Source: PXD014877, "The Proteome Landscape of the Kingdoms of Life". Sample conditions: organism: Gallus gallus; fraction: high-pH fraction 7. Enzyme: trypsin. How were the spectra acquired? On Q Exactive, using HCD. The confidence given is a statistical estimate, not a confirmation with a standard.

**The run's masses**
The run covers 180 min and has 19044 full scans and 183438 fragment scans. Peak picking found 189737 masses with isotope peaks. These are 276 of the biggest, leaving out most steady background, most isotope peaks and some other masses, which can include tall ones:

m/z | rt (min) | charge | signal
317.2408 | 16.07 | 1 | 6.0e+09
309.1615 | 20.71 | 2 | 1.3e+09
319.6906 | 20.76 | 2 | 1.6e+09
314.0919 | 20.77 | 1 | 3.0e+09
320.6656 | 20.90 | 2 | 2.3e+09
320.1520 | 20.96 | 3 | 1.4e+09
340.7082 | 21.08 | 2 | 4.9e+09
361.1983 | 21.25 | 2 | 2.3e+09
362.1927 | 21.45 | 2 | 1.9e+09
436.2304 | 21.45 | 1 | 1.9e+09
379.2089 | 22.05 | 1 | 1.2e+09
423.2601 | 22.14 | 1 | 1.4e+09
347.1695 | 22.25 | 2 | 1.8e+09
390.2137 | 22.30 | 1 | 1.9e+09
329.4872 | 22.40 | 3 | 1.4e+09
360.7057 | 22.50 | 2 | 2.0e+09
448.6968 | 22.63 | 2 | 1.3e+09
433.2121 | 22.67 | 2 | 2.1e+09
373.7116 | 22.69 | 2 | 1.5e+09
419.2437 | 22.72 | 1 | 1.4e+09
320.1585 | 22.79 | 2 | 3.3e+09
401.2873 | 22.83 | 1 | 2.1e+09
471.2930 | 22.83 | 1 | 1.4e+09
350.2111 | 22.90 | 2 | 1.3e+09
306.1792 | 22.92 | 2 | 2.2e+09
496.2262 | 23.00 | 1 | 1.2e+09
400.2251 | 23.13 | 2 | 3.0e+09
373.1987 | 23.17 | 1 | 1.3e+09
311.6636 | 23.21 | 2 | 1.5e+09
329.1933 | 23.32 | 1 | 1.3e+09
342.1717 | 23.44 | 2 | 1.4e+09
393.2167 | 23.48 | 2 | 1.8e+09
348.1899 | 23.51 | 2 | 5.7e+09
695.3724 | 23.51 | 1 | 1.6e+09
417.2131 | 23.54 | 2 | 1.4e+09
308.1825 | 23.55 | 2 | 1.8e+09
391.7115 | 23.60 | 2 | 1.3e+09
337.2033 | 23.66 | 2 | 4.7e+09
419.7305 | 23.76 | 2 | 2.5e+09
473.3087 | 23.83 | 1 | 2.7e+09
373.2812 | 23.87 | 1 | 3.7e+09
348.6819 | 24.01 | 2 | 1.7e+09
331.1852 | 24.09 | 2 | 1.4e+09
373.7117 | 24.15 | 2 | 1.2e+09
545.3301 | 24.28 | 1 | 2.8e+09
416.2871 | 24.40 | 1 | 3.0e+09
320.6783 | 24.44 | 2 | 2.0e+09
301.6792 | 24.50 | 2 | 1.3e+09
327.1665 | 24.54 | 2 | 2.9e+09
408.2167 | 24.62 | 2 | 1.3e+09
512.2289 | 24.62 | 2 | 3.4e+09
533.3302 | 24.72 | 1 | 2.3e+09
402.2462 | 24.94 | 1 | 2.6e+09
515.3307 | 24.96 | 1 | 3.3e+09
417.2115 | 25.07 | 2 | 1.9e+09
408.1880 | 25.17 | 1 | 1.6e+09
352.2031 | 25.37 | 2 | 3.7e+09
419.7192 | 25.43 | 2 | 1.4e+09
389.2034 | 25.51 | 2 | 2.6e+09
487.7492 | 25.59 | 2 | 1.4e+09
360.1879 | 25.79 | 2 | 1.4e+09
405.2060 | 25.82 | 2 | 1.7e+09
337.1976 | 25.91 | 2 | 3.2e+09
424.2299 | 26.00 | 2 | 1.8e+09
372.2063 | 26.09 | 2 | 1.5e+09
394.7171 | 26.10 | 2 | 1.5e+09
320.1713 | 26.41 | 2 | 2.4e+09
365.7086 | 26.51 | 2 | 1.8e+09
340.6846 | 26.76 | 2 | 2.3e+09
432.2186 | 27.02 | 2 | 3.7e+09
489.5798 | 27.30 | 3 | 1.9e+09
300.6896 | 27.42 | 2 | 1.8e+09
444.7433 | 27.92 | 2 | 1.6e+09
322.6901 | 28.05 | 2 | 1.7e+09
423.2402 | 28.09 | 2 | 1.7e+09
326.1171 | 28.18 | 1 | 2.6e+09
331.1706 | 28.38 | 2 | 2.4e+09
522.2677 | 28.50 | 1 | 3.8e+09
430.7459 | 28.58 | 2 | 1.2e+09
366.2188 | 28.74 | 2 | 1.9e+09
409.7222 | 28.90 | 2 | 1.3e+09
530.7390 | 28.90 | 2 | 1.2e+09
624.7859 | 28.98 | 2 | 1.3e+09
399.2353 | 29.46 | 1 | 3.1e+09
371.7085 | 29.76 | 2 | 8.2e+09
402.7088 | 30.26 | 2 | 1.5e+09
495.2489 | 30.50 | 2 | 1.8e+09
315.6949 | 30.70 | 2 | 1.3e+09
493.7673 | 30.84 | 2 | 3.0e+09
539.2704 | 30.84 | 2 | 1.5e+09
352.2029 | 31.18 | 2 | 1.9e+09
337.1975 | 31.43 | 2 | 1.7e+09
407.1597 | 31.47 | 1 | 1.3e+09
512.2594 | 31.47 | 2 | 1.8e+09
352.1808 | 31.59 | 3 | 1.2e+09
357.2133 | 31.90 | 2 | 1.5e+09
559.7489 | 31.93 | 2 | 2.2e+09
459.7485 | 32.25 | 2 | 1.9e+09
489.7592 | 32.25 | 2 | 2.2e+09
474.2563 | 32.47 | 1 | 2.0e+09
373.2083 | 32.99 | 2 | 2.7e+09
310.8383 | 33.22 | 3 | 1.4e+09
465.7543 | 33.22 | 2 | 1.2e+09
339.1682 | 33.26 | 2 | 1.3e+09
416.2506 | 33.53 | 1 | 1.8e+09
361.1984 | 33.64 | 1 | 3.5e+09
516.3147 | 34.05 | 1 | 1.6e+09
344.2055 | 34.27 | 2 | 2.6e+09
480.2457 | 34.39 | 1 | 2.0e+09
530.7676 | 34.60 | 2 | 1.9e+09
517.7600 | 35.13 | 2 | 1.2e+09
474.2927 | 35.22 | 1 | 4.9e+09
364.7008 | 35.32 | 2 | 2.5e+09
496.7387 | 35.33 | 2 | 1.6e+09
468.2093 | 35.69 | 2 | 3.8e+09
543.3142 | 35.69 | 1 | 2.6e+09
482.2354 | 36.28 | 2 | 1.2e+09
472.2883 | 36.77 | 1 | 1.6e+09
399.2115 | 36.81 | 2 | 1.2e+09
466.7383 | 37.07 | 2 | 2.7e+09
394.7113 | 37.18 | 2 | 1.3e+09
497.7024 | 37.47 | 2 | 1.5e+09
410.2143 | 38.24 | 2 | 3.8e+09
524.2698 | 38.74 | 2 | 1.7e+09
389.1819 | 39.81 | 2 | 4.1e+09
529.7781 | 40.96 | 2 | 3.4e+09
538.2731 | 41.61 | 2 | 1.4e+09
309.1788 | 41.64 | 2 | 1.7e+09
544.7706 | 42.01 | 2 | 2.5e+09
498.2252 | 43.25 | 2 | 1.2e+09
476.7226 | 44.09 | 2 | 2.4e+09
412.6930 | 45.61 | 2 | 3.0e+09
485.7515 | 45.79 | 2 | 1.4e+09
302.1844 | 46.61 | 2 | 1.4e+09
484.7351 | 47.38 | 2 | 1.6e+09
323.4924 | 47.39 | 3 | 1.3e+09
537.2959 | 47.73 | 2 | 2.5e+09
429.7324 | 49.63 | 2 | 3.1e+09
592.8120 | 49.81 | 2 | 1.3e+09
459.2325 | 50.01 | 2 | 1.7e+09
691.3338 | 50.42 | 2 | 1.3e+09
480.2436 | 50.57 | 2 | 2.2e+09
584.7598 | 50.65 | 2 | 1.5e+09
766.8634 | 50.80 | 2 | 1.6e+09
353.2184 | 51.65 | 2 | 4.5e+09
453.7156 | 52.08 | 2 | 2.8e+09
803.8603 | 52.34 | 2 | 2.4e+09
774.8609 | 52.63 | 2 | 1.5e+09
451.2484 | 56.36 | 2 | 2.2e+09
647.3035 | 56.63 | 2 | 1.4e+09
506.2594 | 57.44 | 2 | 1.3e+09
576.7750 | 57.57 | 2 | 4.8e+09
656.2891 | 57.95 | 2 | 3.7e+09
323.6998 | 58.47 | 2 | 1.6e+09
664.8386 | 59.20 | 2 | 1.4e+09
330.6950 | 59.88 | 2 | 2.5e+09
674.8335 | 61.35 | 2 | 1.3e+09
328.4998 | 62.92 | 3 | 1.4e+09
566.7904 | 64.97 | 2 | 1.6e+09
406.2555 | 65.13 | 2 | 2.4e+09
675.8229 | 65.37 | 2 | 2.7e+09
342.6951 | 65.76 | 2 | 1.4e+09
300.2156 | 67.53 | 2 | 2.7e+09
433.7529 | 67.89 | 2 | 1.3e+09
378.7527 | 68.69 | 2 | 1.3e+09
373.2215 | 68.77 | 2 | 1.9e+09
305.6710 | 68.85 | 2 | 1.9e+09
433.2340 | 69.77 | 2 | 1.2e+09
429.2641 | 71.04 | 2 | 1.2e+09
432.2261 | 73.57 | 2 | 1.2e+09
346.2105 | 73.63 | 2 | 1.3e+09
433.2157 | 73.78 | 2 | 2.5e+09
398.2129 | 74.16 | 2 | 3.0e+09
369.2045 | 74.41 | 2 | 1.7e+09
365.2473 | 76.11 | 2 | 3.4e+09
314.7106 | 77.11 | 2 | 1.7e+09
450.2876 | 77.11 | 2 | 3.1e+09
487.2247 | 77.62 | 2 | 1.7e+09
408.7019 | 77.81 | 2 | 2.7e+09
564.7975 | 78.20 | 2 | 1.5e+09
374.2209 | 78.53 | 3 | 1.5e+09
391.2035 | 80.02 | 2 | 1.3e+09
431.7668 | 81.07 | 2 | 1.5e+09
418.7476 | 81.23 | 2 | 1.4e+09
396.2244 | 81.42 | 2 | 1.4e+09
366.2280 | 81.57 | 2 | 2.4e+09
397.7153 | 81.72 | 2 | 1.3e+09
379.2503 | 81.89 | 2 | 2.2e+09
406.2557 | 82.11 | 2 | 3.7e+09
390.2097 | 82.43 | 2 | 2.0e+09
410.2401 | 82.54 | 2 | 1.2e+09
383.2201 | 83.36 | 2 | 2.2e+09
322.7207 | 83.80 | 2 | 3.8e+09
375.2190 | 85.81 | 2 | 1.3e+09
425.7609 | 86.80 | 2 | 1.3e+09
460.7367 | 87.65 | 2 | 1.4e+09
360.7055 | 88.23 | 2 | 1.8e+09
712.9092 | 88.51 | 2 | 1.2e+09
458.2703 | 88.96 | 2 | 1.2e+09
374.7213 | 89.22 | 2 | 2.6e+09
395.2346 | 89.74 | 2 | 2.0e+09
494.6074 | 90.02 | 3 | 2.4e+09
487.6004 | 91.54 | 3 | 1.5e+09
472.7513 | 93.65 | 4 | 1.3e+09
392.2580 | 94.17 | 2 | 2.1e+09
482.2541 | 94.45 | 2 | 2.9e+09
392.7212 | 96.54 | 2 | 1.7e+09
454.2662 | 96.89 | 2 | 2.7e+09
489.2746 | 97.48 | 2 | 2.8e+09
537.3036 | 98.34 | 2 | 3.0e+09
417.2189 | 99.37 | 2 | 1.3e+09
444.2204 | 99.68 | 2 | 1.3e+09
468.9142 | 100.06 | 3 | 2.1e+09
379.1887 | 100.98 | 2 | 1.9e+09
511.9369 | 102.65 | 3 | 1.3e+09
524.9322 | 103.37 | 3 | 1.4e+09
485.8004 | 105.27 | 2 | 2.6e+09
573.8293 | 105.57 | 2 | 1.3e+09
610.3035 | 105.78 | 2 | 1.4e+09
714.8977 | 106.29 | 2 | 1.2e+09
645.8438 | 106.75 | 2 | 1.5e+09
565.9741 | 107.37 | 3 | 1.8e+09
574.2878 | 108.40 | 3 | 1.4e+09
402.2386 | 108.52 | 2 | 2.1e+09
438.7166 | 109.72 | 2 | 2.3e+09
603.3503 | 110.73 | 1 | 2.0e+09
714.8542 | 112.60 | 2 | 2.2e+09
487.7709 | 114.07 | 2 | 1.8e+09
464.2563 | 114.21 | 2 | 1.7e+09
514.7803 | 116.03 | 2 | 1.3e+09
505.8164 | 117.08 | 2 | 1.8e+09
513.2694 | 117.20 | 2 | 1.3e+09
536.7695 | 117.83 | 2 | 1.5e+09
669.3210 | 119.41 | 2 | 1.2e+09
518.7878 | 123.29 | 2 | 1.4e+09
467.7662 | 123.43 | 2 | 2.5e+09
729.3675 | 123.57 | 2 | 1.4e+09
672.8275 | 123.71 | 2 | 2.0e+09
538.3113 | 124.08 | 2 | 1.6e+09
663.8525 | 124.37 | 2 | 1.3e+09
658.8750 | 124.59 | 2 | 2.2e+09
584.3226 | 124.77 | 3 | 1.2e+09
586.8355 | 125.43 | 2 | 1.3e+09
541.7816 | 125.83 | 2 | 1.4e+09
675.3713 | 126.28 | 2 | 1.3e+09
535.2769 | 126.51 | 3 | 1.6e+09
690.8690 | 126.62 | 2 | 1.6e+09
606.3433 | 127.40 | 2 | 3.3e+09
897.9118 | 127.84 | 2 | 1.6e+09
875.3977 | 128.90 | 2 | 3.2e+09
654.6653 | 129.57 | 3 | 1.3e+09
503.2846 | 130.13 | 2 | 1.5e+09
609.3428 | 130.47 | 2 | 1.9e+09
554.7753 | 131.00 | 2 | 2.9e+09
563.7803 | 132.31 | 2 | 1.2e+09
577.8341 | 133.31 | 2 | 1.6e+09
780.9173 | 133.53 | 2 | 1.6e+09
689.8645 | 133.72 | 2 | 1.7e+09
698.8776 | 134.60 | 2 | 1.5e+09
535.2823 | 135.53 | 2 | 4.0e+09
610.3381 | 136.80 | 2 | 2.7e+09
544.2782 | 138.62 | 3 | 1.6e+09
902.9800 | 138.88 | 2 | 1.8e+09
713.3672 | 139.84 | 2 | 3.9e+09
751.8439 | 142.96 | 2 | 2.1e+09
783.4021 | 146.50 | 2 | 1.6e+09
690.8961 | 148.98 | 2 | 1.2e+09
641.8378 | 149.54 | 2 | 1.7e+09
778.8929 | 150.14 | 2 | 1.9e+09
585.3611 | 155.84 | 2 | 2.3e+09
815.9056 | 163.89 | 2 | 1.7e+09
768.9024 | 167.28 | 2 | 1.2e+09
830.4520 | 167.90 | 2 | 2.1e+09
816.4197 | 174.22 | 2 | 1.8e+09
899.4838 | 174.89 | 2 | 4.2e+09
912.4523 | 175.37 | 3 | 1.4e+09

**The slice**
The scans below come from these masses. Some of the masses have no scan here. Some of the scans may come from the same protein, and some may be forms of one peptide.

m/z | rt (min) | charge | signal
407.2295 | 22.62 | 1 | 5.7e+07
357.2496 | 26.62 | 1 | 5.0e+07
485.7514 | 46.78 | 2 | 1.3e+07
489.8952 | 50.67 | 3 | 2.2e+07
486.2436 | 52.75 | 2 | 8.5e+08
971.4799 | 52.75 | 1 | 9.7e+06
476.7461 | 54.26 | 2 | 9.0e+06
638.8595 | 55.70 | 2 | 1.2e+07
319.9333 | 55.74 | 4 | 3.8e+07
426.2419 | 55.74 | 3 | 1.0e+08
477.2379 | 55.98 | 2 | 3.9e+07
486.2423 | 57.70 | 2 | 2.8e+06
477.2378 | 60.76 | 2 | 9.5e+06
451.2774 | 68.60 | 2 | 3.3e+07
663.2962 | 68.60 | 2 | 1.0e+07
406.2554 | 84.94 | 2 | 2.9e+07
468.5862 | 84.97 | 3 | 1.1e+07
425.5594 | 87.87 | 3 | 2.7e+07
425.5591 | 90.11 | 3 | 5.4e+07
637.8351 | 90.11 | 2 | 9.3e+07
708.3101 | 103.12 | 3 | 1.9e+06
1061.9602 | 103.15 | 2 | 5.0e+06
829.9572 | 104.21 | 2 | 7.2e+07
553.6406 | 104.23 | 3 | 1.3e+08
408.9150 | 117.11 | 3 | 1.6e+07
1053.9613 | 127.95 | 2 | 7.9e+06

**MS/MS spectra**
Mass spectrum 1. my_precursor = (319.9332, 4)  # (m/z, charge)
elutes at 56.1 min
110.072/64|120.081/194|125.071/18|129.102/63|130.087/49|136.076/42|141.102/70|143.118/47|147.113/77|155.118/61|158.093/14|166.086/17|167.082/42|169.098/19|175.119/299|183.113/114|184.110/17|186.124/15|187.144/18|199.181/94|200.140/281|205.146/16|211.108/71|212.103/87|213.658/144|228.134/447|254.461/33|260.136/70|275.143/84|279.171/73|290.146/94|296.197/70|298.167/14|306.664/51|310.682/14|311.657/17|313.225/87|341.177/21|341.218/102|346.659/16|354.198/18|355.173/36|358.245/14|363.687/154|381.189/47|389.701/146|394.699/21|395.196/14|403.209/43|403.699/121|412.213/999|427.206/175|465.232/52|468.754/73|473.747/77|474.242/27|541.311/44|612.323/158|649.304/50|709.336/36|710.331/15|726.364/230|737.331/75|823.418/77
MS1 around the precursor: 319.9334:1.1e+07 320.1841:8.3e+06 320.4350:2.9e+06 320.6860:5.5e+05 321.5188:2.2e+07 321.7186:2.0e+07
Peak annotations: 110.072 immonium H | 158.093 y1-NH3 | 175.119 y1 | 184.110 int PN-CO | 200.140 a2 | 211.108 b2-NH3 | 212.103 int PN | 228.134 b2 | 275.143 y6+++ | 290.146 y2 | 306.664 y4++ | 313.225 a3 | 341.218 b3 | 355.173 y5-NH3++ | 363.687 y5++ | 403.209 y6-H2O++ | 403.699 y6-NH3++ | 412.213 y6++ | 427.206 y3 | 468.754 y7++ | 612.323 y4 | 649.304 int PNK[Carbamidomethyl]HD | 709.336 y5-NH3 | 726.364 y5 | 823.418 y6
Candidate: INLIPNK[Carbamidomethyl]HDR
Posterior probability: 75%
Source protein: Heat shock protein HSP 90-alpha (HSP90AA1, P11501), if the peptide is right

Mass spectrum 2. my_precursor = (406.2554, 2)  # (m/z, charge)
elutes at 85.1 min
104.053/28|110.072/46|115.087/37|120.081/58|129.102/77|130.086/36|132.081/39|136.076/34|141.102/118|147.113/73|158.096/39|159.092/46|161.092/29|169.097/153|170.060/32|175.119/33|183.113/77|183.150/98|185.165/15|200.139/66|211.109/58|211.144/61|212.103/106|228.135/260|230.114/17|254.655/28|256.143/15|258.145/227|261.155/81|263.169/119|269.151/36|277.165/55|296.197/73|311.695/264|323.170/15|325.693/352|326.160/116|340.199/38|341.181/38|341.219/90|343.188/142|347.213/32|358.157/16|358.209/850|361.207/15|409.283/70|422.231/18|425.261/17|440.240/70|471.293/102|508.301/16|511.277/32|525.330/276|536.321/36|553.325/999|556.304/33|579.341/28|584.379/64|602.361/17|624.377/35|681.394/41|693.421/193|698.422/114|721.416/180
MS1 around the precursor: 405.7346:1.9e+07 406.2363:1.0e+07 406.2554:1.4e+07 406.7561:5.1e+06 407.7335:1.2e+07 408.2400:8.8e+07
Peak annotations: 129.102 y1-H2O | 130.086 y1-NH3 | 147.113 y1 | 200.139 a2 | 211.109 b2-NH3 | 228.135 b2 | 261.155 y2 | 340.199 y3-H2O | 341.181 y3-NH3 | 341.219 b3 | 358.209 y3 | 471.293 y4 | 584.379 y5 | 681.394 y6-NH3 | 698.422 y6
Candidate: INLIPNK
Posterior probability: 99%
Source protein: Heat shock protein HSP 90-alpha (HSP90AA1, P11501) (or a close relative)

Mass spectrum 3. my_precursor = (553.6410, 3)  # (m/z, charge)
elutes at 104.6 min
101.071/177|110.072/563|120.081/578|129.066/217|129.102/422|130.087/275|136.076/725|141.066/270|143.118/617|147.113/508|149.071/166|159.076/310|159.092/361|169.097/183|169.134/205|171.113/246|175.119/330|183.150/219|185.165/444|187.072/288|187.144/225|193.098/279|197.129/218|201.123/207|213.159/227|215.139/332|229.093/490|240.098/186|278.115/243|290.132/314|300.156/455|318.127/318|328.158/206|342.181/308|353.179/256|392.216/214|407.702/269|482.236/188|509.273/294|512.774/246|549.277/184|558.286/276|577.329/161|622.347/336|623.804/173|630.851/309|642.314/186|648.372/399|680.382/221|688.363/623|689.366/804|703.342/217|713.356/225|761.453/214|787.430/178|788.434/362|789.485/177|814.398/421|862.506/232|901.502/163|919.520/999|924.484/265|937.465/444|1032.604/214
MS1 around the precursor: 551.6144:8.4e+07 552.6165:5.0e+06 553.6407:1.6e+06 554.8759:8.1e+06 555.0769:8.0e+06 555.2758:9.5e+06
Peak annotations: 129.102 y1-H2O | 130.087 y1-NH3 | 147.113 y1 | 159.076 a2 | 187.072 b2 | 300.156 b3 | 342.181 int NNL | 392.216 y4 | 577.329 y5 | 622.347 y12-NH3++ | 630.851 y12++ | 648.372 y6 | 680.382 y13++ | 761.453 y7 | 862.506 y8 | 901.502 y9-H2O | 919.520 y9 | 1032.604 y10
Candidate: ADLVNNLGTIAK[Carbamidomethyl]SGTK
Posterior probability: 90%
Source protein: Heat shock protein HSP 90-alpha (HSP90AA1, P11501) (or a close relative)

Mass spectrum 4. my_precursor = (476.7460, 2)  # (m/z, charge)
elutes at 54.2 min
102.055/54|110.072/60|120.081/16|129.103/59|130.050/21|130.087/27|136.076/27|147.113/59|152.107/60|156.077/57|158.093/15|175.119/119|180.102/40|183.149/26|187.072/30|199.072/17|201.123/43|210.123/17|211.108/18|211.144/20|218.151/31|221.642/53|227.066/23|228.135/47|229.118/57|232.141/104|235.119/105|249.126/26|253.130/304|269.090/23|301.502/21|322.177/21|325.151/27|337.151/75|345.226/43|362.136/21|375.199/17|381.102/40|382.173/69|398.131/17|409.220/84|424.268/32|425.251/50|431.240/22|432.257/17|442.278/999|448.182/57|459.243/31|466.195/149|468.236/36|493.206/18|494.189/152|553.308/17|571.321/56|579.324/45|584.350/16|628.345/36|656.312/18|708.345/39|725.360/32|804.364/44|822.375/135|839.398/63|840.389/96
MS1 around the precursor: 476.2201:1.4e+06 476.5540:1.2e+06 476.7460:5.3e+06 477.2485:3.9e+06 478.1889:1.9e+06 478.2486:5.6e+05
Peak annotations: 102.055 immonium E | 158.093 y1-NH3 | 175.119 y1 | 183.149 int PL-CO | 187.072 int GE | 211.108 b2 | 211.144 int PL | 221.642 y4++ | 232.141 y2 | 269.090 int D[Dehydrated]NG | 325.151 b3 | 345.226 y3 | 382.173 b4 | 398.131 int D[Dehydrated]NGE | 424.268 y4-H2O | 425.251 y4-NH3 | 442.278 y4 | 468.236 parent-NH3++ | 493.206 b5-H2O | 494.189 b5-NH3 | 553.308 y5-H2O | 571.321 y5 | 628.345 y6 | 725.360 y7-NH3 | 822.375 y8-NH3 | 839.398 y8
Candidate: LD[Dehydrated]NGEPLGR
Posterior probability: 90%
Source protein: Heat shock protein HSP 90-alpha (HSP90AA1, P11501)

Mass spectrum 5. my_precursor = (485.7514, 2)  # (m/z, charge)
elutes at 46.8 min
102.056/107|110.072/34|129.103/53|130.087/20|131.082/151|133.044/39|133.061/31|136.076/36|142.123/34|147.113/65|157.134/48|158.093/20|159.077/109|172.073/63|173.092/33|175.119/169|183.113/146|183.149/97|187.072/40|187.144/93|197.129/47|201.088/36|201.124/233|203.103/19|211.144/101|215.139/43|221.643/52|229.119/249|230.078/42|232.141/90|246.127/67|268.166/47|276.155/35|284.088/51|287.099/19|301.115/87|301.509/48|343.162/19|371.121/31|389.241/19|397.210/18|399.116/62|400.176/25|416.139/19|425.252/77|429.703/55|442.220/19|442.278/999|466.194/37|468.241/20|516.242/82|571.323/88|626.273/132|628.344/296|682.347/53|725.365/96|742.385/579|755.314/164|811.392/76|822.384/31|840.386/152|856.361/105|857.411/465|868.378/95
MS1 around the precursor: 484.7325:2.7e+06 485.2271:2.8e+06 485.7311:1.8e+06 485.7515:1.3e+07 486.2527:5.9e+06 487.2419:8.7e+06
Against scan 4, the neutral mass is about 18.01 Da heavier. Recurring here: that scan's y1, y2, y4, y4++, y5 and y6. Shifted by that mass: scan 4's b2 to 229.119, b3 to 343.162, y8 to 857.411.
Peak annotations: 102.056 immonium E | 158.093 y1-NH3 | 159.077 int GE-CO | 172.073 int NG | 175.119 y1 | 183.149 int PL-CO | 187.072 int GE | 201.124 a2 | 211.144 int PL | 221.643 y4++ | 229.119 b2 | 230.078 int DN | 232.141 y2 | 268.166 int PLG | 287.099 int DNG | 301.115 int NGE | 343.162 b3 | 397.210 int GEPL | 416.139 int DNGE | 425.252 y4-NH3 | 442.278 y4 | 571.323 y5 | 626.273 b6 | 628.344 y6 | 725.365 y7-NH3 | 742.385 y7 | 840.386 y8-NH3 | 857.411 y8
Candidate: LDNGEPLGR
Posterior probability: 99%
Source protein: Heat shock protein HSP 90-alpha (HSP90AA1, P11501)

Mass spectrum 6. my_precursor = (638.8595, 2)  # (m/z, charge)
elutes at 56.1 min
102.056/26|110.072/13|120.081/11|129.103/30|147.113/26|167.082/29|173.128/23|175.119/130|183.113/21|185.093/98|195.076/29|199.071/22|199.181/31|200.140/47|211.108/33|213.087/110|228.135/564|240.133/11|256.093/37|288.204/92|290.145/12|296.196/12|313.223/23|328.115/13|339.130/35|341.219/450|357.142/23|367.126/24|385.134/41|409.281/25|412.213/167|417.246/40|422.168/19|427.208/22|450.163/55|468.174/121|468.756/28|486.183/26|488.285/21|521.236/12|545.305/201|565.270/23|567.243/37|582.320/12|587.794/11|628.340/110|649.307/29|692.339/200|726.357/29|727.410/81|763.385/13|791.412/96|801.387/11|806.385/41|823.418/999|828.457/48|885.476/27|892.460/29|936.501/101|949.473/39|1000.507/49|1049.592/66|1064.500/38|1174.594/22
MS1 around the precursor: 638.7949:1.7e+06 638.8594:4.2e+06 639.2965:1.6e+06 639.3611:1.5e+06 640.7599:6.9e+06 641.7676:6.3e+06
Relative to scan 2, the neutral mass is about 465.21 Da heavier. The peaks in common include that scan's b2 and b3. Shifted by that mass: scan 2's y3 to 823.418 (y6 here), y4 to 936.501 (y7 here), y5 to 1049.592 (y8 here).
Peak annotations: 110.072 immonium H | 175.119 y1 | 200.140 a2 | 211.108 b2-NH3 | 228.135 b2 | 290.145 y2 | 313.223 a3 | 341.219 b3 | 412.213 y6++ | 417.246 b7-NH3++ | 427.208 y3 | 468.756 y7++ | 582.320 y9++ | 649.307 int PNK[Carbamidomethyl]HD | 806.385 y6-NH3 | 823.418 y6 | 936.501 y7 | 1049.592 y8
Candidate: INLIPNK[Carbamidomethyl]HDR
Posterior probability: 70%
Source protein: Heat shock protein HSP 90-alpha (HSP90AA1, P11501), if the peptide is right

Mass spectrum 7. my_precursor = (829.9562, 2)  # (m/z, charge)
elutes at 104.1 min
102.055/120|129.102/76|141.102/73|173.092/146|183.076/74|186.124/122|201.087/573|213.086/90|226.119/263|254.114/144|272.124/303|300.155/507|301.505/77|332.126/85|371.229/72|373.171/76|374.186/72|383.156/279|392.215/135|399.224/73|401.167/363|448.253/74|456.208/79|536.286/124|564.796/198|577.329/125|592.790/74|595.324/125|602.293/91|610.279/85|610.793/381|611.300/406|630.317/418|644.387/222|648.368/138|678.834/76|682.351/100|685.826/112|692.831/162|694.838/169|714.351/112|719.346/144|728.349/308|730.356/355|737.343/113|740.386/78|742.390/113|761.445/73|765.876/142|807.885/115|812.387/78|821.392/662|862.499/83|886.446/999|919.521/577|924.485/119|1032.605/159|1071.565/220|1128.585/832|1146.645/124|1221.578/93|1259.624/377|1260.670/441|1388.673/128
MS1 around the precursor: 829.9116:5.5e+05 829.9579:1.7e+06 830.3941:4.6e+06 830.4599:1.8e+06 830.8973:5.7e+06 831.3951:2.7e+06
The same neutral mass as scan 3, in a different charge state. Shared peaks include that scan's b3, y4, y5, y6, y7, y8, y9 and y10.
Peak annotations: 129.102 y1-H2O | 300.155 b3 | 371.229 a4 | 392.215 y4 | 399.224 b4 | 577.329 y5 | 610.279 b6-NH3 | 648.368 y6 | 740.386 b7 | 761.445 y7 | 862.499 y8 | 919.521 y9 | 1032.605 y10 | 1146.645 y11
Candidate: ADLVNNLGTIAK[Carbamidomethyl]SGTK
Posterior probability: 90%
Source protein: Heat shock protein HSP 90-alpha (HSP90AA1, P11501) (or a close relative)

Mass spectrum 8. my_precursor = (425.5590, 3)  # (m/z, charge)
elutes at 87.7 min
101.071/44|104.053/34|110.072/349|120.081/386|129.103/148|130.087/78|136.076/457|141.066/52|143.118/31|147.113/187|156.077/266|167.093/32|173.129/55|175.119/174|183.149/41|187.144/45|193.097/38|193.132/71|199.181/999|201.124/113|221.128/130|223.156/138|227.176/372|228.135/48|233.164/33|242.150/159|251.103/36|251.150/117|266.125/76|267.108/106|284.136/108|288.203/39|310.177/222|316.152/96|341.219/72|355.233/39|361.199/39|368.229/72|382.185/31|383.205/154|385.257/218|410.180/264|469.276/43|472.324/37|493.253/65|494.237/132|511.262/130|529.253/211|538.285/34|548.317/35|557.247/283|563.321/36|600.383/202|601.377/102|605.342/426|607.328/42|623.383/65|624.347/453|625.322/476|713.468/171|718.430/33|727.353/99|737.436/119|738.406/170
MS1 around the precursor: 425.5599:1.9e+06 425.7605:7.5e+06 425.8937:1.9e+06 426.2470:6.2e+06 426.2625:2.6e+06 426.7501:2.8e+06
Peak annotations: 101.071 immonium Q | 110.072 immonium H | 120.081 immonium F | 136.076 immonium Y | 167.093 a1 | 175.119 y1 | 193.132 y3++ | 288.203 y2 | 368.229 y3-NH3 | 382.185 a3 | 385.257 y3 | 410.180 b3 | 494.237 b8++ | 529.253 a4 | 548.317 y4 | 557.247 b4 | 605.342 y5 | 718.430 y6 | 727.353 b6
Candidate: H[Carbamidomethyl]SQFIGYPIR
Posterior probability: 65%
Next best: [Carbamidomethyl]-HSQFIGYPIR (10%)
The site of the modification is ambiguous.
Source protein: Heat shock protein HSP 90-alpha (HSP90AA1, P11501), if the peptide is right

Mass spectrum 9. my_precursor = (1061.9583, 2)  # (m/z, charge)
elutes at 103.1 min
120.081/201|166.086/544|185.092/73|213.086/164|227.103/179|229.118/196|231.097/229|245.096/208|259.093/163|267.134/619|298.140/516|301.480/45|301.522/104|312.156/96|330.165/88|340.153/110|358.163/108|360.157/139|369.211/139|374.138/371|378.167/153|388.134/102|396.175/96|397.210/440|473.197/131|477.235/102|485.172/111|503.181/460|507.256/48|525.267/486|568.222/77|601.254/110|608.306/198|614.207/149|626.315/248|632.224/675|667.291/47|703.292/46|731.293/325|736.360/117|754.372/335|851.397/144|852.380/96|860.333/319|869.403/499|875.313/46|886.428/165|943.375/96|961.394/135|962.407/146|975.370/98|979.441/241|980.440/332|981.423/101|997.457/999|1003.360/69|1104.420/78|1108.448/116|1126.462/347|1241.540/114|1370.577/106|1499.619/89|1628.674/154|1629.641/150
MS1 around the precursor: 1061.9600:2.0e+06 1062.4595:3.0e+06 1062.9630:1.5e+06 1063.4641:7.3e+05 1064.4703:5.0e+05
Peak annotations: 120.081 immonium F | 166.086 y1 | 213.086 int ET-H2O | 227.103 b2 | 229.118 int EV | 231.097 int ET | 245.096 int PM[Oxidation] | 259.093 int EE | 267.134 y2 | 298.140 b3 | 312.156 int VET-H2O | 330.165 int VET | 340.153 int EEV-H2O | 358.163 int EEV | 369.211 a4 | 374.138 int PM[Oxidation]E | 378.167 y3-H2O | 388.134 int EEE | 396.175 y3 | 397.210 b4 | 473.197 int QTQD | 477.235 y4-H2O | 503.181 int PM[Oxidation]EE | 507.256 b5-H2O | 525.267 b5 | 608.306 b6-H2O | 626.315 b6 | 632.224 int PM[Oxidation]EEE | 731.293 int PM[Oxidation]EEEV | 736.360 b7-H2O | 754.372 b7 | 851.397 b8-H2O | 852.380 b8-NH3 | 869.403 b8 | 979.441 b9-H2O | 980.440 b9-NH3 | 997.457 b9 | 1108.448 y9-H2O | 1126.462 y9 | 1241.540 b11 | 1499.619 b13 | 1628.674 b14
Candidate: PEAVQTQDQPM[Oxidation]EEEVETF
Posterior probability: 99%
Source protein: Heat shock protein HSP 90-alpha (HSP90AA1, P11501)

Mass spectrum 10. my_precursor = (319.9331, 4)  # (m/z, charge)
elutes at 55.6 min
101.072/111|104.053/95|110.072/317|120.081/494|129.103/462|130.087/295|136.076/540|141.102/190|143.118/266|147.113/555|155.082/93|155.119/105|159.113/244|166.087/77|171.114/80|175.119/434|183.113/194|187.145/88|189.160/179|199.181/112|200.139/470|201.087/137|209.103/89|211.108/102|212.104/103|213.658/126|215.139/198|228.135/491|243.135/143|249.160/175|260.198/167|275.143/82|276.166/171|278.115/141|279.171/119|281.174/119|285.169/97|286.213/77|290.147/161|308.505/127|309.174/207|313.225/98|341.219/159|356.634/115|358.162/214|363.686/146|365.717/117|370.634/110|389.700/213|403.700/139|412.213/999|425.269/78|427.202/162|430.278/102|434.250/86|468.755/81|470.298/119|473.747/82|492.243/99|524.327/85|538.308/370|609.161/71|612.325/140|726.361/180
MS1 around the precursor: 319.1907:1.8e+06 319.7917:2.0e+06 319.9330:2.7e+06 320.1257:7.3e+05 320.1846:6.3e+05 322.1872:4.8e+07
Compared with scan 2, the neutral mass is about 465.21 Da heavier. Shared peaks include that scan's b2 and b3. Shifted by that mass: scan 2's y1 to 612.325 (y4 here), y2 to 726.361 (y5 here).
Peak annotations: 110.072 immonium H | 175.119 y1 | 200.139 a2 | 211.108 b2-NH3 | 228.135 b2 | 275.143 y6+++ | 290.147 y2 | 313.225 a3 | 341.219 b3 | 363.686 y5++ | 403.700 y6-NH3++ | 412.213 y6++ | 427.202 y3 | 468.755 y7++ | 612.325 y4 | 726.361 y5
Candidate: INLIPNK[Carbamidomethyl]HDR
Posterior probability: 75%
Source protein: Heat shock protein HSP 90-alpha (HSP90AA1, P11501), if the peptide is right

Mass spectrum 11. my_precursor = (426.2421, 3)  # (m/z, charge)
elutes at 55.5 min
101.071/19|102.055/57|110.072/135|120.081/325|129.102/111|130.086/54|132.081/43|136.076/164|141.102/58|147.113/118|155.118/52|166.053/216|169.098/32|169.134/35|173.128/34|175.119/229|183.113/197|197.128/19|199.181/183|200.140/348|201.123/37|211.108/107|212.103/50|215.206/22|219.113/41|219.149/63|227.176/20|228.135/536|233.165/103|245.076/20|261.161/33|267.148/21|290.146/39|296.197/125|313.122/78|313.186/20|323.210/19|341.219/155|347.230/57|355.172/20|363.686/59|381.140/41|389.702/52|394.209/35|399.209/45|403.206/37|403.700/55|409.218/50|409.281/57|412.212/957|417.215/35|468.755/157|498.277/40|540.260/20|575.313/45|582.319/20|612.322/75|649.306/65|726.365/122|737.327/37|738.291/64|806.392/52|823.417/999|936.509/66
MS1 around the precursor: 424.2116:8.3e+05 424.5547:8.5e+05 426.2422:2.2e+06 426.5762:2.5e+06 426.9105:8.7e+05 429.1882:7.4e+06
Relative to scan 2, the neutral mass is about 465.21 Da heavier. The peaks in common include scan 2's b2 and b3. Moved by the same mass: scan 2's y1 to 612.322 (y4 here), y2 to 726.365 (y5 here), y3 to 823.417 (y6 here), y4 to 936.509 (y7 here).
Peak annotations: 110.072 immonium H | 175.119 y1 | 199.181 int LI-CO | 200.140 a2 | 211.108 b2-NH3 | 212.103 int PN | 227.176 int LI | 228.135 b2 | 290.146 y2 | 323.210 b3-H2O | 341.219 b3 | 355.172 y5-NH3++ | 363.686 y5++ | 403.206 y6-H2O++ | 403.700 y6-NH3++ | 412.212 y6++ | 468.755 y7++ | 582.319 y9++ | 612.322 y4 | 649.306 int PNK[Carbamidomethyl]HD | 726.365 y5 | 806.392 y6-NH3 | 823.417 y6 | 936.509 y7
Candidate: INLIPNK[Carbamidomethyl]HDR
Posterior probability: 50%
Next best: INLIPNKH[Carbamidomethyl]DR (25%)
The site of the modification is ambiguous.
Source protein: Heat shock protein HSP 90-alpha (HSP90AA1, P11501), if the peptide is right

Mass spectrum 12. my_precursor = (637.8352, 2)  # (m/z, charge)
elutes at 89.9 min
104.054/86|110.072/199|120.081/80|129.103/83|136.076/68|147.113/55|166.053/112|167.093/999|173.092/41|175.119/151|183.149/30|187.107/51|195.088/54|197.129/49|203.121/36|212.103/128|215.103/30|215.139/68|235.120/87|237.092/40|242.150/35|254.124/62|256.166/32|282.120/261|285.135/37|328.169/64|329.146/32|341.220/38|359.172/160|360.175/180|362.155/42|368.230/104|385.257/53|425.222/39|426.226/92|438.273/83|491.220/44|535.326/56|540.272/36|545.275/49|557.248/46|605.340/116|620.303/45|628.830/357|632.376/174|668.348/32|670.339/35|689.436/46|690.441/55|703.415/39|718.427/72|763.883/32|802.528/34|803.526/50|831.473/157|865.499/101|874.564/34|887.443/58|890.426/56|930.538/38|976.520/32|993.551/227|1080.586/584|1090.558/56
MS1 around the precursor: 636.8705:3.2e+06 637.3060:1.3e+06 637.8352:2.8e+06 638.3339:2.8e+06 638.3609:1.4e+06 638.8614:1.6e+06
Peak annotations: 110.072 immonium H | 120.081 immonium F | 136.076 immonium Y | 167.093 a1 | 175.119 y1 | 254.124 a2 | 282.120 b2 | 368.230 y3-NH3 | 385.257 y3 | 557.248 b4 | 605.340 y5 | 628.830 parent-H2O++ | 670.339 b5 | 718.427 y6 | 865.499 y7 | 890.426 b7 | 976.520 y8-NH3 | 993.551 y8 | 1080.586 y9
Candidate: H[Carbamidomethyl]SQFIGYPIR
Posterior probability: 85%
Source protein: Heat shock protein HSP 90-alpha (HSP90AA1, P11501)

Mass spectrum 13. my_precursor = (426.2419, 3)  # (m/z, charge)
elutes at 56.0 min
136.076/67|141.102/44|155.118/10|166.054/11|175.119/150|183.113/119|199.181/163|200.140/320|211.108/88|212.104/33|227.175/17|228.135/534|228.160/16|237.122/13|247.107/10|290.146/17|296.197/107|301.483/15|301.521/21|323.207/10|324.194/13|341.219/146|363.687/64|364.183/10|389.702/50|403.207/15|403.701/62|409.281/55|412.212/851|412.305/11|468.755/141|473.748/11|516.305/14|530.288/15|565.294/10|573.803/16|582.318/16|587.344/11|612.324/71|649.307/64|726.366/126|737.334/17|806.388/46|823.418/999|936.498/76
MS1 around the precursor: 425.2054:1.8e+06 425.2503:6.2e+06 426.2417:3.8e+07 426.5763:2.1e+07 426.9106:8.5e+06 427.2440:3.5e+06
Relative to scan 2, this peptide measures about 465.21 Da heavier. Recurring here: that scan's b2 and b3. Shifted by that mass: scan 2's y1 to 612.324 (y4 here), y2 to 726.366 (y5 here), y3 to 823.418 (y6 here), y4 to 936.498 (y7 here).
Peak annotations: 175.119 y1 | 199.181 int LI-CO | 200.140 a2 | 211.108 b2-NH3 | 212.104 int PN | 227.175 int LI | 228.135 b2 | 290.146 y2 | 323.207 b3-H2O | 324.194 b3-NH3 | 341.219 b3 | 363.687 y5++ | 403.207 y6-H2O++ | 403.701 y6-NH3++ | 412.212 y6++ | 468.755 y7++ | 573.803 y9-NH3++ | 582.318 y9++ | 612.324 y4 | 649.307 int PNK[Carbamidomethyl]HD | 726.366 y5 | 806.388 y6-NH3 | 823.418 y6 | 936.498 y7
Candidate: INLIPNK[Carbamidomethyl]HDR
Posterior probability: 50%
Next best: INLIPNKH[Carbamidomethyl]DR (25%)
The site of the modification is ambiguous.
Source protein: Heat shock protein HSP 90-alpha (HSP90AA1, P11501), if the peptide is right

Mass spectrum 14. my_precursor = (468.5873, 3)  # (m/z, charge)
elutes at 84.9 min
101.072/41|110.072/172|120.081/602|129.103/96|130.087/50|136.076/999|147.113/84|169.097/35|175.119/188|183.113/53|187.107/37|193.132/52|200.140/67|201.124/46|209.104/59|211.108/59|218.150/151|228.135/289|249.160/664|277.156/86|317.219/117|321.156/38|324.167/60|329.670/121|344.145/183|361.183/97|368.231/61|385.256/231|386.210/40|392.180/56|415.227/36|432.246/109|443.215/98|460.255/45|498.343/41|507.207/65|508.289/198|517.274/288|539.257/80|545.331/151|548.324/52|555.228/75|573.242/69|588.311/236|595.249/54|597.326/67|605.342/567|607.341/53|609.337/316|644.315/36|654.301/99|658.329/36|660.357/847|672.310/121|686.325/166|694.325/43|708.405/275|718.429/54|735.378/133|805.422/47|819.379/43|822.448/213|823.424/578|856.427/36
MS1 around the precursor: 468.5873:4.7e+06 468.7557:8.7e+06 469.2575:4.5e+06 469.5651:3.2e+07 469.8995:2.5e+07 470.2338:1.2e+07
Compared with scan 12, this peptide measures about 129.08 Da heavier. Shared peaks include scan 12's y1, y3, y5 and y6. Moved by the same mass: scan 12's b4 to 686.325 (b5 here).
Peak annotations: 101.072 immonium Q | 110.072 immonium H | 120.081 immonium F | 136.076 immonium Y | 175.119 y1 | 193.132 y3++ | 324.167 b2 | 368.231 y3-NH3 | 385.256 y3 | 539.257 b4 | 548.324 y4 | 588.311 y5-NH3 | 605.342 y5 | 658.329 a5 | 686.325 b5 | 718.429 y6 | 856.427 b7
Candidate: K[Carboxymethyl]HSQFIGYPIR
Posterior probability: 75%
Source protein: Heat shock protein HSP 90-alpha (HSP90AA1, P11501), if the peptide is right

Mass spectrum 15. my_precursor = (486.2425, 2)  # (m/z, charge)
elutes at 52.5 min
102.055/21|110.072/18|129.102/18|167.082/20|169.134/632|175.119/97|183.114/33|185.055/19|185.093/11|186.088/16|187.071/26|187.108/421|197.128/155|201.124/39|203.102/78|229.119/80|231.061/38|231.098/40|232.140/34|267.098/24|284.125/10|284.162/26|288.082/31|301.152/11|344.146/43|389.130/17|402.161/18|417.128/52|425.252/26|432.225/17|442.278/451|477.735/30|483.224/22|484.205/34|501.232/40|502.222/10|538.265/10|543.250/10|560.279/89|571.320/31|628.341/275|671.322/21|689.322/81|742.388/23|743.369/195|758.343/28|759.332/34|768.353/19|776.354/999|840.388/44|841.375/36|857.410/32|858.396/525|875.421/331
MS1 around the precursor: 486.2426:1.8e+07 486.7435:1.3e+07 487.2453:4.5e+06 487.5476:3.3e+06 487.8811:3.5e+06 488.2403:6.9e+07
Relative to scan 5, this peptide measures about 0.98 Da heavier. Recurring here: scan 5's b2, y1, y2, y4, y5 and y6. Shifted by that mass: scan 5's b3 to 344.146, y7 to 743.369, y8 to 858.396.
Peak annotations: 102.055 immonium E | 175.119 y1 | 201.124 a2 | 229.119 b2 | 232.140 y2 | 284.125 int GEP | 288.082 int DN[Deamidated]G | 344.146 b3 | 417.128 int DN[Deamidated]GE | 425.252 y4-NH3 | 442.278 y4 | 477.735 parent-NH3++ | 571.320 y5 | 628.341 y6 | 743.369 y7 | 840.388 y8-H2O | 841.375 y8-NH3 | 858.396 y8
Candidate: LDN[Deamidated]GEPLGR
Posterior probability: 99%
Source protein: Heat shock protein HSP 90-alpha (HSP90AA1, P11501)

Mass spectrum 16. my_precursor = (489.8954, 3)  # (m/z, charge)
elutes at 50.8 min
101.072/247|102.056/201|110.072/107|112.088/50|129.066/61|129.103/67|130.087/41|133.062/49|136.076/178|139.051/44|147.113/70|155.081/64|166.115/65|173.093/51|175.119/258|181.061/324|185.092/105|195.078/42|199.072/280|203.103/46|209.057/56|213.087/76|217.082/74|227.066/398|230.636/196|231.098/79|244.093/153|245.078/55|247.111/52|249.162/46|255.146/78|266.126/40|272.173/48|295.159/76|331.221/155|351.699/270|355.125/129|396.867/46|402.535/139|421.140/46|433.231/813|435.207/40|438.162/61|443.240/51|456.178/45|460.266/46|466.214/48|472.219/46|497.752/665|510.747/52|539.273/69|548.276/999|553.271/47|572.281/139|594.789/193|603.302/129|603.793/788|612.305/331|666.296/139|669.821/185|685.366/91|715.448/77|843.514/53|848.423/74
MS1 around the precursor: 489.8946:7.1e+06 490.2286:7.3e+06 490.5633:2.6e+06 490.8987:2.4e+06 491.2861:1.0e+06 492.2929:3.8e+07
Peak annotations: 101.072 immonium Q | 102.056 a1 | 112.088 immonium R-NH3 | 136.076 immonium Y | 166.115 y2++ | 175.119 y1 | 203.103 int TE-CO | 213.087 int TE-H2O | 217.082 a2 | 227.066 b2-H2O | 230.636 y3++ | 231.098 int TE | 244.093 int DQ | 245.078 b2 | 295.159 y4++ | 331.221 y2 | 351.699 y5++ | 355.125 b3-H2O | 433.231 y6++ | 443.240 y3-NH3 | 456.178 b4-H2O | 460.266 y3 | 497.752 y7++ | 539.273 y8-H2O++ | 548.276 y8++ | 572.281 y4-NH3 | 603.302 y9-H2O++ | 603.793 y9-NH3++ | 612.305 y9++ | 669.821 y10++ | 685.366 y5-NH3 | 848.423 y6-NH3
Candidate: EDQTEYLEERR
Posterior probability: 50%
Next best: EDQTEYIEERR (50%)
I/L variants: identical fragment masses.
Source protein: Heat shock protein HSP 90-alpha (HSP90AA1, P11501) (or a close relative)

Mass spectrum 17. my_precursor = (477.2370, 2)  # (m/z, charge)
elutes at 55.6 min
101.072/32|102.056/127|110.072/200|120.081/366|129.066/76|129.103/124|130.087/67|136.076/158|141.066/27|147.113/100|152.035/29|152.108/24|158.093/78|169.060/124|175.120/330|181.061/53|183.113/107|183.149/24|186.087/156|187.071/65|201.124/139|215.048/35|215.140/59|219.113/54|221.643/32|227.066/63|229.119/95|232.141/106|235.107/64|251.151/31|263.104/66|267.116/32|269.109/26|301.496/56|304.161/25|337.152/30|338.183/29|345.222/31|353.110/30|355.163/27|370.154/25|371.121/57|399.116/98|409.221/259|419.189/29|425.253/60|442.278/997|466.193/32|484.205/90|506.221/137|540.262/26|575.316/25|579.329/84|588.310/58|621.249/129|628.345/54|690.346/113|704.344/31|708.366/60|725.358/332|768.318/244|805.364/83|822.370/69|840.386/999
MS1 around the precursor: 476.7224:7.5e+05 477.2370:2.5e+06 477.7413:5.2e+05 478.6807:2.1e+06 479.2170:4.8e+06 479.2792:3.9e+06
Relative to scan 5, this peptide measures about 17.03 Da lighter. Shared peaks include that scan's b2, y1, y2, y4, y4++ and y6. Moved by the same mass: scan 5's y7 to 725.358, y8 to 840.386.
Peak annotations: 102.056 immonium E | 158.093 y1-NH3 | 169.060 int GE-H2O | 175.120 y1 | 187.071 int GE | 201.124 a2 | 221.643 y4++ | 229.119 b2 | 232.141 y2 | 345.222 y3 | 399.116 int DN[Ammonia-loss]GE | 425.253 y4-NH3 | 442.278 y4 | 628.345 y6 | 725.358 y7 | 822.370 y8-H2O | 840.386 y8
Candidate: LDN[Ammonia-loss]GEPLGR
Posterior probability: 90%
Source protein: Heat shock protein HSP 90-alpha (HSP90AA1, P11501)

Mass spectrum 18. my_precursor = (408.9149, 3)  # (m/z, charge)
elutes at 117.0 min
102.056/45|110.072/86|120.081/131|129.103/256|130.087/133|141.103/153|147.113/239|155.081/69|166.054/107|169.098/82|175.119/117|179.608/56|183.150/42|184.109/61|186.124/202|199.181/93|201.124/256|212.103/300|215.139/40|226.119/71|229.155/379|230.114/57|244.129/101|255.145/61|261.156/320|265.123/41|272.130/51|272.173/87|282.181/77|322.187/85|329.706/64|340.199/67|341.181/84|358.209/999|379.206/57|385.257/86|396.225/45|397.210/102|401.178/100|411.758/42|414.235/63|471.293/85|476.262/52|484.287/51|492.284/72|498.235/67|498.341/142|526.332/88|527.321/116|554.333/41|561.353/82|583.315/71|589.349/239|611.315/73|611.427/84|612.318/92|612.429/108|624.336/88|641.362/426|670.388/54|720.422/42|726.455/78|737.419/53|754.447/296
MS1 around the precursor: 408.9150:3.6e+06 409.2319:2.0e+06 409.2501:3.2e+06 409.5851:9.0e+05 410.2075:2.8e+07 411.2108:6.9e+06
Relative to scan 2, this peptide measures about 413.23 Da heavier. The peaks in common include scan 2's y1, y2, y3 and y4. Shifted by that mass: that scan's b2 to 641.362 (b5 here), b3 to 754.447 (b6 here).
Peak annotations: 129.103 y1-H2O | 130.087 y1-NH3 | 147.113 y1 | 179.608 y3++ | 184.109 int PN-CO | 201.124 a2 | 212.103 int PN | 244.129 y2-NH3 | 261.156 y2 | 340.199 y3-H2O | 341.181 y3-NH3 | 358.209 y3 | 396.225 b3-H2O | 397.210 b3-NH3 | 414.235 b3 | 471.293 y4 | 526.332 int LK[Carbamidomethyl]IN | 527.321 b4 | 624.336 b5-NH3 | 641.362 b5 | 726.455 a6 | 737.419 b6-NH3 | 754.447 b6
Candidate: DLK[Carbamidomethyl]INLIPNK
Posterior probability: 60%
Next best: [Carbamidomethyl]-DLKINLIPNK (10%)
The site of the modification is ambiguous.
Source protein: Heat shock protein HSP 90-alpha (HSP90AA1, P11501), if the peptide is right

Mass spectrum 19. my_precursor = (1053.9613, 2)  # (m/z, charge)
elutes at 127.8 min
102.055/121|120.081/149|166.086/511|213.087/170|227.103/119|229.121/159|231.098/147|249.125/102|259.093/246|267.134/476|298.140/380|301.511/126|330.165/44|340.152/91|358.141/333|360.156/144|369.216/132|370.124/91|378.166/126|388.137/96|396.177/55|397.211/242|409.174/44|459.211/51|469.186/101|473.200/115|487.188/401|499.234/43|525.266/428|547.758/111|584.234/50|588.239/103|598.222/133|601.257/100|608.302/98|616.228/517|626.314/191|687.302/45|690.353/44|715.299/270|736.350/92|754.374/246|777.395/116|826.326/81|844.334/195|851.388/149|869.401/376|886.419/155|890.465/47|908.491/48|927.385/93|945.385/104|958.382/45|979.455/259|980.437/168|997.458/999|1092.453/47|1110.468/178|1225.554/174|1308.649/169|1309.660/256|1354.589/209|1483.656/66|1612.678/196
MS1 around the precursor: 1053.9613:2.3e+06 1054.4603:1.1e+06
Relative to scan 9, this peptide measures about 15.99 Da lighter. The peaks in common include that scan's b5, b6, b7, b8, b9, y1, y2 and y3. Shifted by that mass: scan 9's b11 to 1225.554, b14 to 1612.678, y9 to 1110.468.
Peak annotations: 102.055 immonium E | 120.081 immonium F | 166.086 y1 | 213.087 int ET-H2O | 227.103 b2 | 231.098 int ET | 249.125 y2-H2O | 259.093 int EE | 267.134 y2 | 298.140 b3 | 330.165 int VET | 358.141 int PME | 369.216 a4 | 370.124 int EEE-H2O | 378.166 y3-H2O | 388.137 int EEE | 396.177 y3 | 397.211 b4 | 459.211 int EVET | 473.200 int QTQD | 487.188 int PMEE | 525.266 b5 | 608.302 b6-H2O | 616.228 int PMEEE | 626.314 b6 | 715.299 int PMEEEV | 754.374 b7 | 851.388 b8-H2O | 869.401 b8 | 979.455 b9-H2O | 980.437 b9-NH3 | 997.458 b9 | 1092.453 y9-H2O | 1110.468 y9 | 1225.554 b11 | 1354.589 b12 | 1612.678 b14
Candidate: PEAVQTQDQPMEEEVETF
Posterior probability: 99%
Source protein: Heat shock protein HSP 90-alpha (HSP90AA1, P11501)

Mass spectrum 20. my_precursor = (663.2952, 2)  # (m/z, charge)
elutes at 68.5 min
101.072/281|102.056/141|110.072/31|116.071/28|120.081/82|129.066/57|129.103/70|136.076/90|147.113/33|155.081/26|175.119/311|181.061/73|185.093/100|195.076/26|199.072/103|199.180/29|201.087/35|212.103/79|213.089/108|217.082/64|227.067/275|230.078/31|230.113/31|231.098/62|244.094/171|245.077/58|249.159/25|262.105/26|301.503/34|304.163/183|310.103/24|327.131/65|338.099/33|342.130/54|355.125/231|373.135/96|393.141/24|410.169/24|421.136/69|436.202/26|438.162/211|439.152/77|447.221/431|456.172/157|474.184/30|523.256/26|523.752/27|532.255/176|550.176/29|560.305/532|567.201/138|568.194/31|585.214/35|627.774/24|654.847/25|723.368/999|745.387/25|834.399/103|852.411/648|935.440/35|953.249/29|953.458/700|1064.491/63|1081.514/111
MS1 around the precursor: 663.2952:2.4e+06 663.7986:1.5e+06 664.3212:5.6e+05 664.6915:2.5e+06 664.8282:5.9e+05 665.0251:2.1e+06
Peak annotations: 101.072 immonium Q | 102.056 a1 | 136.076 immonium Y | 175.119 y1 | 212.103 int QT-H2O | 213.089 int TE-H2O | 217.082 a2 | 227.067 b2-H2O | 230.113 int QT | 231.098 int TE | 244.094 int DQ | 245.077 b2 | 304.163 y2 | 355.125 b3-H2O | 373.135 b3 | 447.221 y3 | 456.172 b4-H2O | 474.184 b4 | 532.255 y8-H2O++ | 560.305 y4 | 585.214 b5-H2O | 723.368 y5 | 834.399 y6-H2O | 852.411 y6 | 935.440 y7-H2O | 953.458 y7 | 1064.491 y8-NH3 | 1081.514 y8
Candidate: EDQTEYLE[Methyl]ER
Posterior probability: 45%
Next best: EDQTEYIE[Methyl]ER (45%)
I/L variants: identical fragment masses.
Source protein: Heat shock protein HSP 90-alpha (HSP90AA1, P11501) (or a close relative)

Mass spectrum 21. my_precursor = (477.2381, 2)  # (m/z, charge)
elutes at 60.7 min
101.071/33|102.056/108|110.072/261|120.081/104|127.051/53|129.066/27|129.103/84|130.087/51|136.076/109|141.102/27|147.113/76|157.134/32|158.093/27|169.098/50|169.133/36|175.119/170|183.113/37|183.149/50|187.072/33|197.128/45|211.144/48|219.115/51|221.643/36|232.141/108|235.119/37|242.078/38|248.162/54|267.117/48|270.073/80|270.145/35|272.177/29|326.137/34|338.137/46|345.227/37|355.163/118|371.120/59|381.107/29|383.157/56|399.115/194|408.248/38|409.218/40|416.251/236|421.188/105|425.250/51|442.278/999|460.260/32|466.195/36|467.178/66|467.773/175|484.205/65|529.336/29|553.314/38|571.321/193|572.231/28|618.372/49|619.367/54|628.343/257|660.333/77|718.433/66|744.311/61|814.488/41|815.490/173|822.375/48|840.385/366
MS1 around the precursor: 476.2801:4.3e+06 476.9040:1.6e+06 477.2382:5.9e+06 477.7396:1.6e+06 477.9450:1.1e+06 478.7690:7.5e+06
The same precursor as scan 17, but 5 min later. The peaks in common include scan 17's y1, y2, y3, y4, y4++, y6 and y8.
Peak annotations: 102.056 immonium E | 158.093 y1-NH3 | 175.119 y1 | 183.149 int PL-CO | 187.072 int GE | 211.144 int PL | 221.643 y4++ | 232.141 y2 | 270.073 int DN[Ammonia-loss]G | 326.137 b3 | 345.227 y3 | 355.163 a4 | 383.157 b4 | 399.115 int DN[Ammonia-loss]GE | 425.250 y4-NH3 | 442.278 y4 | 553.314 y5-H2O | 571.321 y5 | 628.343 y6 | 822.375 y8-H2O | 840.385 y8
Candidate: LDN[Ammonia-loss]GEPLGR
Posterior probability: 75%
Source protein: Heat shock protein HSP 90-alpha (HSP90AA1, P11501), if the peptide is right

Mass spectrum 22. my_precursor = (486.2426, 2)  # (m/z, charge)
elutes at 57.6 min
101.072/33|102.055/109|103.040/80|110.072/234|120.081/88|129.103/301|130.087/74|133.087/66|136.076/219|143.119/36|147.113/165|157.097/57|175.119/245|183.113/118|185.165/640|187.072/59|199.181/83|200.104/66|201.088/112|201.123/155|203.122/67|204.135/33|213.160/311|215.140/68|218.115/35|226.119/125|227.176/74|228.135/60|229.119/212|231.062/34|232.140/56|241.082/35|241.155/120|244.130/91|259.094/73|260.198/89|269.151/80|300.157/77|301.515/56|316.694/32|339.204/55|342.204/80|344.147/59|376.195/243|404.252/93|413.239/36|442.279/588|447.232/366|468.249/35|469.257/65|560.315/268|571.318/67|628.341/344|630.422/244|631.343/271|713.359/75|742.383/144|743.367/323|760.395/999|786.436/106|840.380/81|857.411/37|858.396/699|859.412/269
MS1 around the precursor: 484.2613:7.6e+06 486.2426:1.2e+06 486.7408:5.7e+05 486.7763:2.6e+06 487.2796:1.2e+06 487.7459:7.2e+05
Same precursor as scan 15, but 5 min later. Shared peaks include that scan's b3, y1, y2, y4, y5, y6, y7 and y8.
Peak annotations: 102.055 immonium E | 175.119 y1 | 201.123 a2 | 229.119 b2 | 232.140 y2 | 344.147 b3 | 442.279 y4 | 571.318 y5 | 628.341 y6 | 743.367 y7 | 840.380 y8-H2O | 858.396 y8
Candidate: LDN[Deamidated]GEPLGR
Posterior probability: 99%
Source protein: Heat shock protein HSP 90-alpha (HSP90AA1, P11501)

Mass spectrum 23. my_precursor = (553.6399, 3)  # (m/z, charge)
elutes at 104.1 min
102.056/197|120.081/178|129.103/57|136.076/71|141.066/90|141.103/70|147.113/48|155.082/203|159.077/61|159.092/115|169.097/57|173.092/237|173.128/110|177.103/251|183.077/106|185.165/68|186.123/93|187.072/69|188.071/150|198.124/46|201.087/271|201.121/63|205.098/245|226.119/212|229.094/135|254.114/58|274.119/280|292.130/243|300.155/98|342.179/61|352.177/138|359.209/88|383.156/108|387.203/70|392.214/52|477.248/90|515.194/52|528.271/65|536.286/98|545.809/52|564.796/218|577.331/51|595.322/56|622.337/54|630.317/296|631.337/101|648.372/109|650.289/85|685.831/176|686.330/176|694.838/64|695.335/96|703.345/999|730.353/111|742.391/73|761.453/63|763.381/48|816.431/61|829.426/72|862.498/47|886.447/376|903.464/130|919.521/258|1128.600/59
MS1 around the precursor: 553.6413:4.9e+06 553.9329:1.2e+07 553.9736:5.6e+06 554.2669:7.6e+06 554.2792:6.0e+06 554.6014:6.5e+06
Peak annotations: 129.103 y1-H2O | 147.113 y1 | 159.077 a2 | 187.072 b2 | 300.155 b3 | 392.214 y4 | 577.331 y5 | 622.337 y12-NH3++ | 631.337 y6-NH3 | 648.372 y6 | 761.453 y7 | 862.498 y8 | 919.521 y9
Candidate: ADLVNNLGTIAK[Carbamidomethyl]SGTK
Posterior probability: 40%
Source protein: Heat shock protein HSP 90-alpha (HSP90AA1, P11501) (or a close relative), if the peptide is right

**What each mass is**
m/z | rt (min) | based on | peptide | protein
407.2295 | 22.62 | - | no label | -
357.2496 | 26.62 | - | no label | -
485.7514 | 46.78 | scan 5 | LDNGEPLGR | HSP90AA1
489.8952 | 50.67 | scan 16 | EDQTEYLEERR (I or L uncertain) | HSP90AA1 (or a close relative)
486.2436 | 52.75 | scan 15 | LDN[Deamidated]GEPLGR | HSP90AA1
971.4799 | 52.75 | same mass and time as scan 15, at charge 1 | LDN[Deamidated]GEPLGR | HSP90AA1
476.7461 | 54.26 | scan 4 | LD[Dehydrated]NGEPLGR | HSP90AA1
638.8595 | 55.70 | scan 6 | INLIPNK[Carbamidomethyl]HDR (uncertain) | HSP90AA1, if the peptide is right
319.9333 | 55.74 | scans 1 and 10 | INLIPNK[Carbamidomethyl]HDR (uncertain) | HSP90AA1, if the peptide is right
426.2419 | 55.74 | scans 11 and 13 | INLIPNK[Carbamidomethyl]HDR (uncertain) | HSP90AA1, if the peptide is right
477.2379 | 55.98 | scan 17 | LDN[Ammonia-loss]GEPLGR | HSP90AA1
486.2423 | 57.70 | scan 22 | LDN[Deamidated]GEPLGR | HSP90AA1
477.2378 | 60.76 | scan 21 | LDN[Ammonia-loss]GEPLGR (uncertain) | HSP90AA1, if the peptide is right
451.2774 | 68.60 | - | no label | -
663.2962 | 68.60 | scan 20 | EDQTEYLE[Methyl]ER (I or L uncertain) | HSP90AA1 (or a close relative)
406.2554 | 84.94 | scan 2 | INLIPNK | HSP90AA1 (or a close relative)
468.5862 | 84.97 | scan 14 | K[Carboxymethyl]HSQFIGYPIR (uncertain) | HSP90AA1, if the peptide is right
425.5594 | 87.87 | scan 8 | H[Carbamidomethyl]SQFIGYPIR (uncertain) | HSP90AA1, if the peptide is right
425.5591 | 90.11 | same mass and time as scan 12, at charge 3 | H[Carbamidomethyl]SQFIGYPIR | HSP90AA1
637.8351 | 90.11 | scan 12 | H[Carbamidomethyl]SQFIGYPIR | HSP90AA1
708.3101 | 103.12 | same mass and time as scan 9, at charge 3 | PEAVQTQDQPM[Oxidation]EEEVETF | HSP90AA1
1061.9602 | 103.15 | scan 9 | PEAVQTQDQPM[Oxidation]EEEVETF | HSP90AA1
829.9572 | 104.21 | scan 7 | ADLVNNLGTIAK[Carbamidomethyl]SGTK | HSP90AA1 (or a close relative)
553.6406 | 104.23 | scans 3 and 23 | ADLVNNLGTIAK[Carbamidomethyl]SGTK | HSP90AA1 (or a close relative)
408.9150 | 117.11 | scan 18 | DLK[Carbamidomethyl]INLIPNK (uncertain) | HSP90AA1, if the peptide is right
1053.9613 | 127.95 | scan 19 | PEAVQTQDQPMEEEVETF | HSP90AA1

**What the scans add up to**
- Scans 2, 3, 4, 5, 7, 9, 12, 15, 16, 17, 19, 20 and 22: 7 peptides of Heat shock protein HSP 90-alpha (HSP90AA1, P11501). These scans cover residues 2-19, 77-83, 100-115, 173-181, 191-201 and 209-218 of its 728 residues. 4 of the peptides could also come from a close relative. Scans 1, 6, 8, 10, 11, 13, 14, 18, 21 and 23 may belong here too.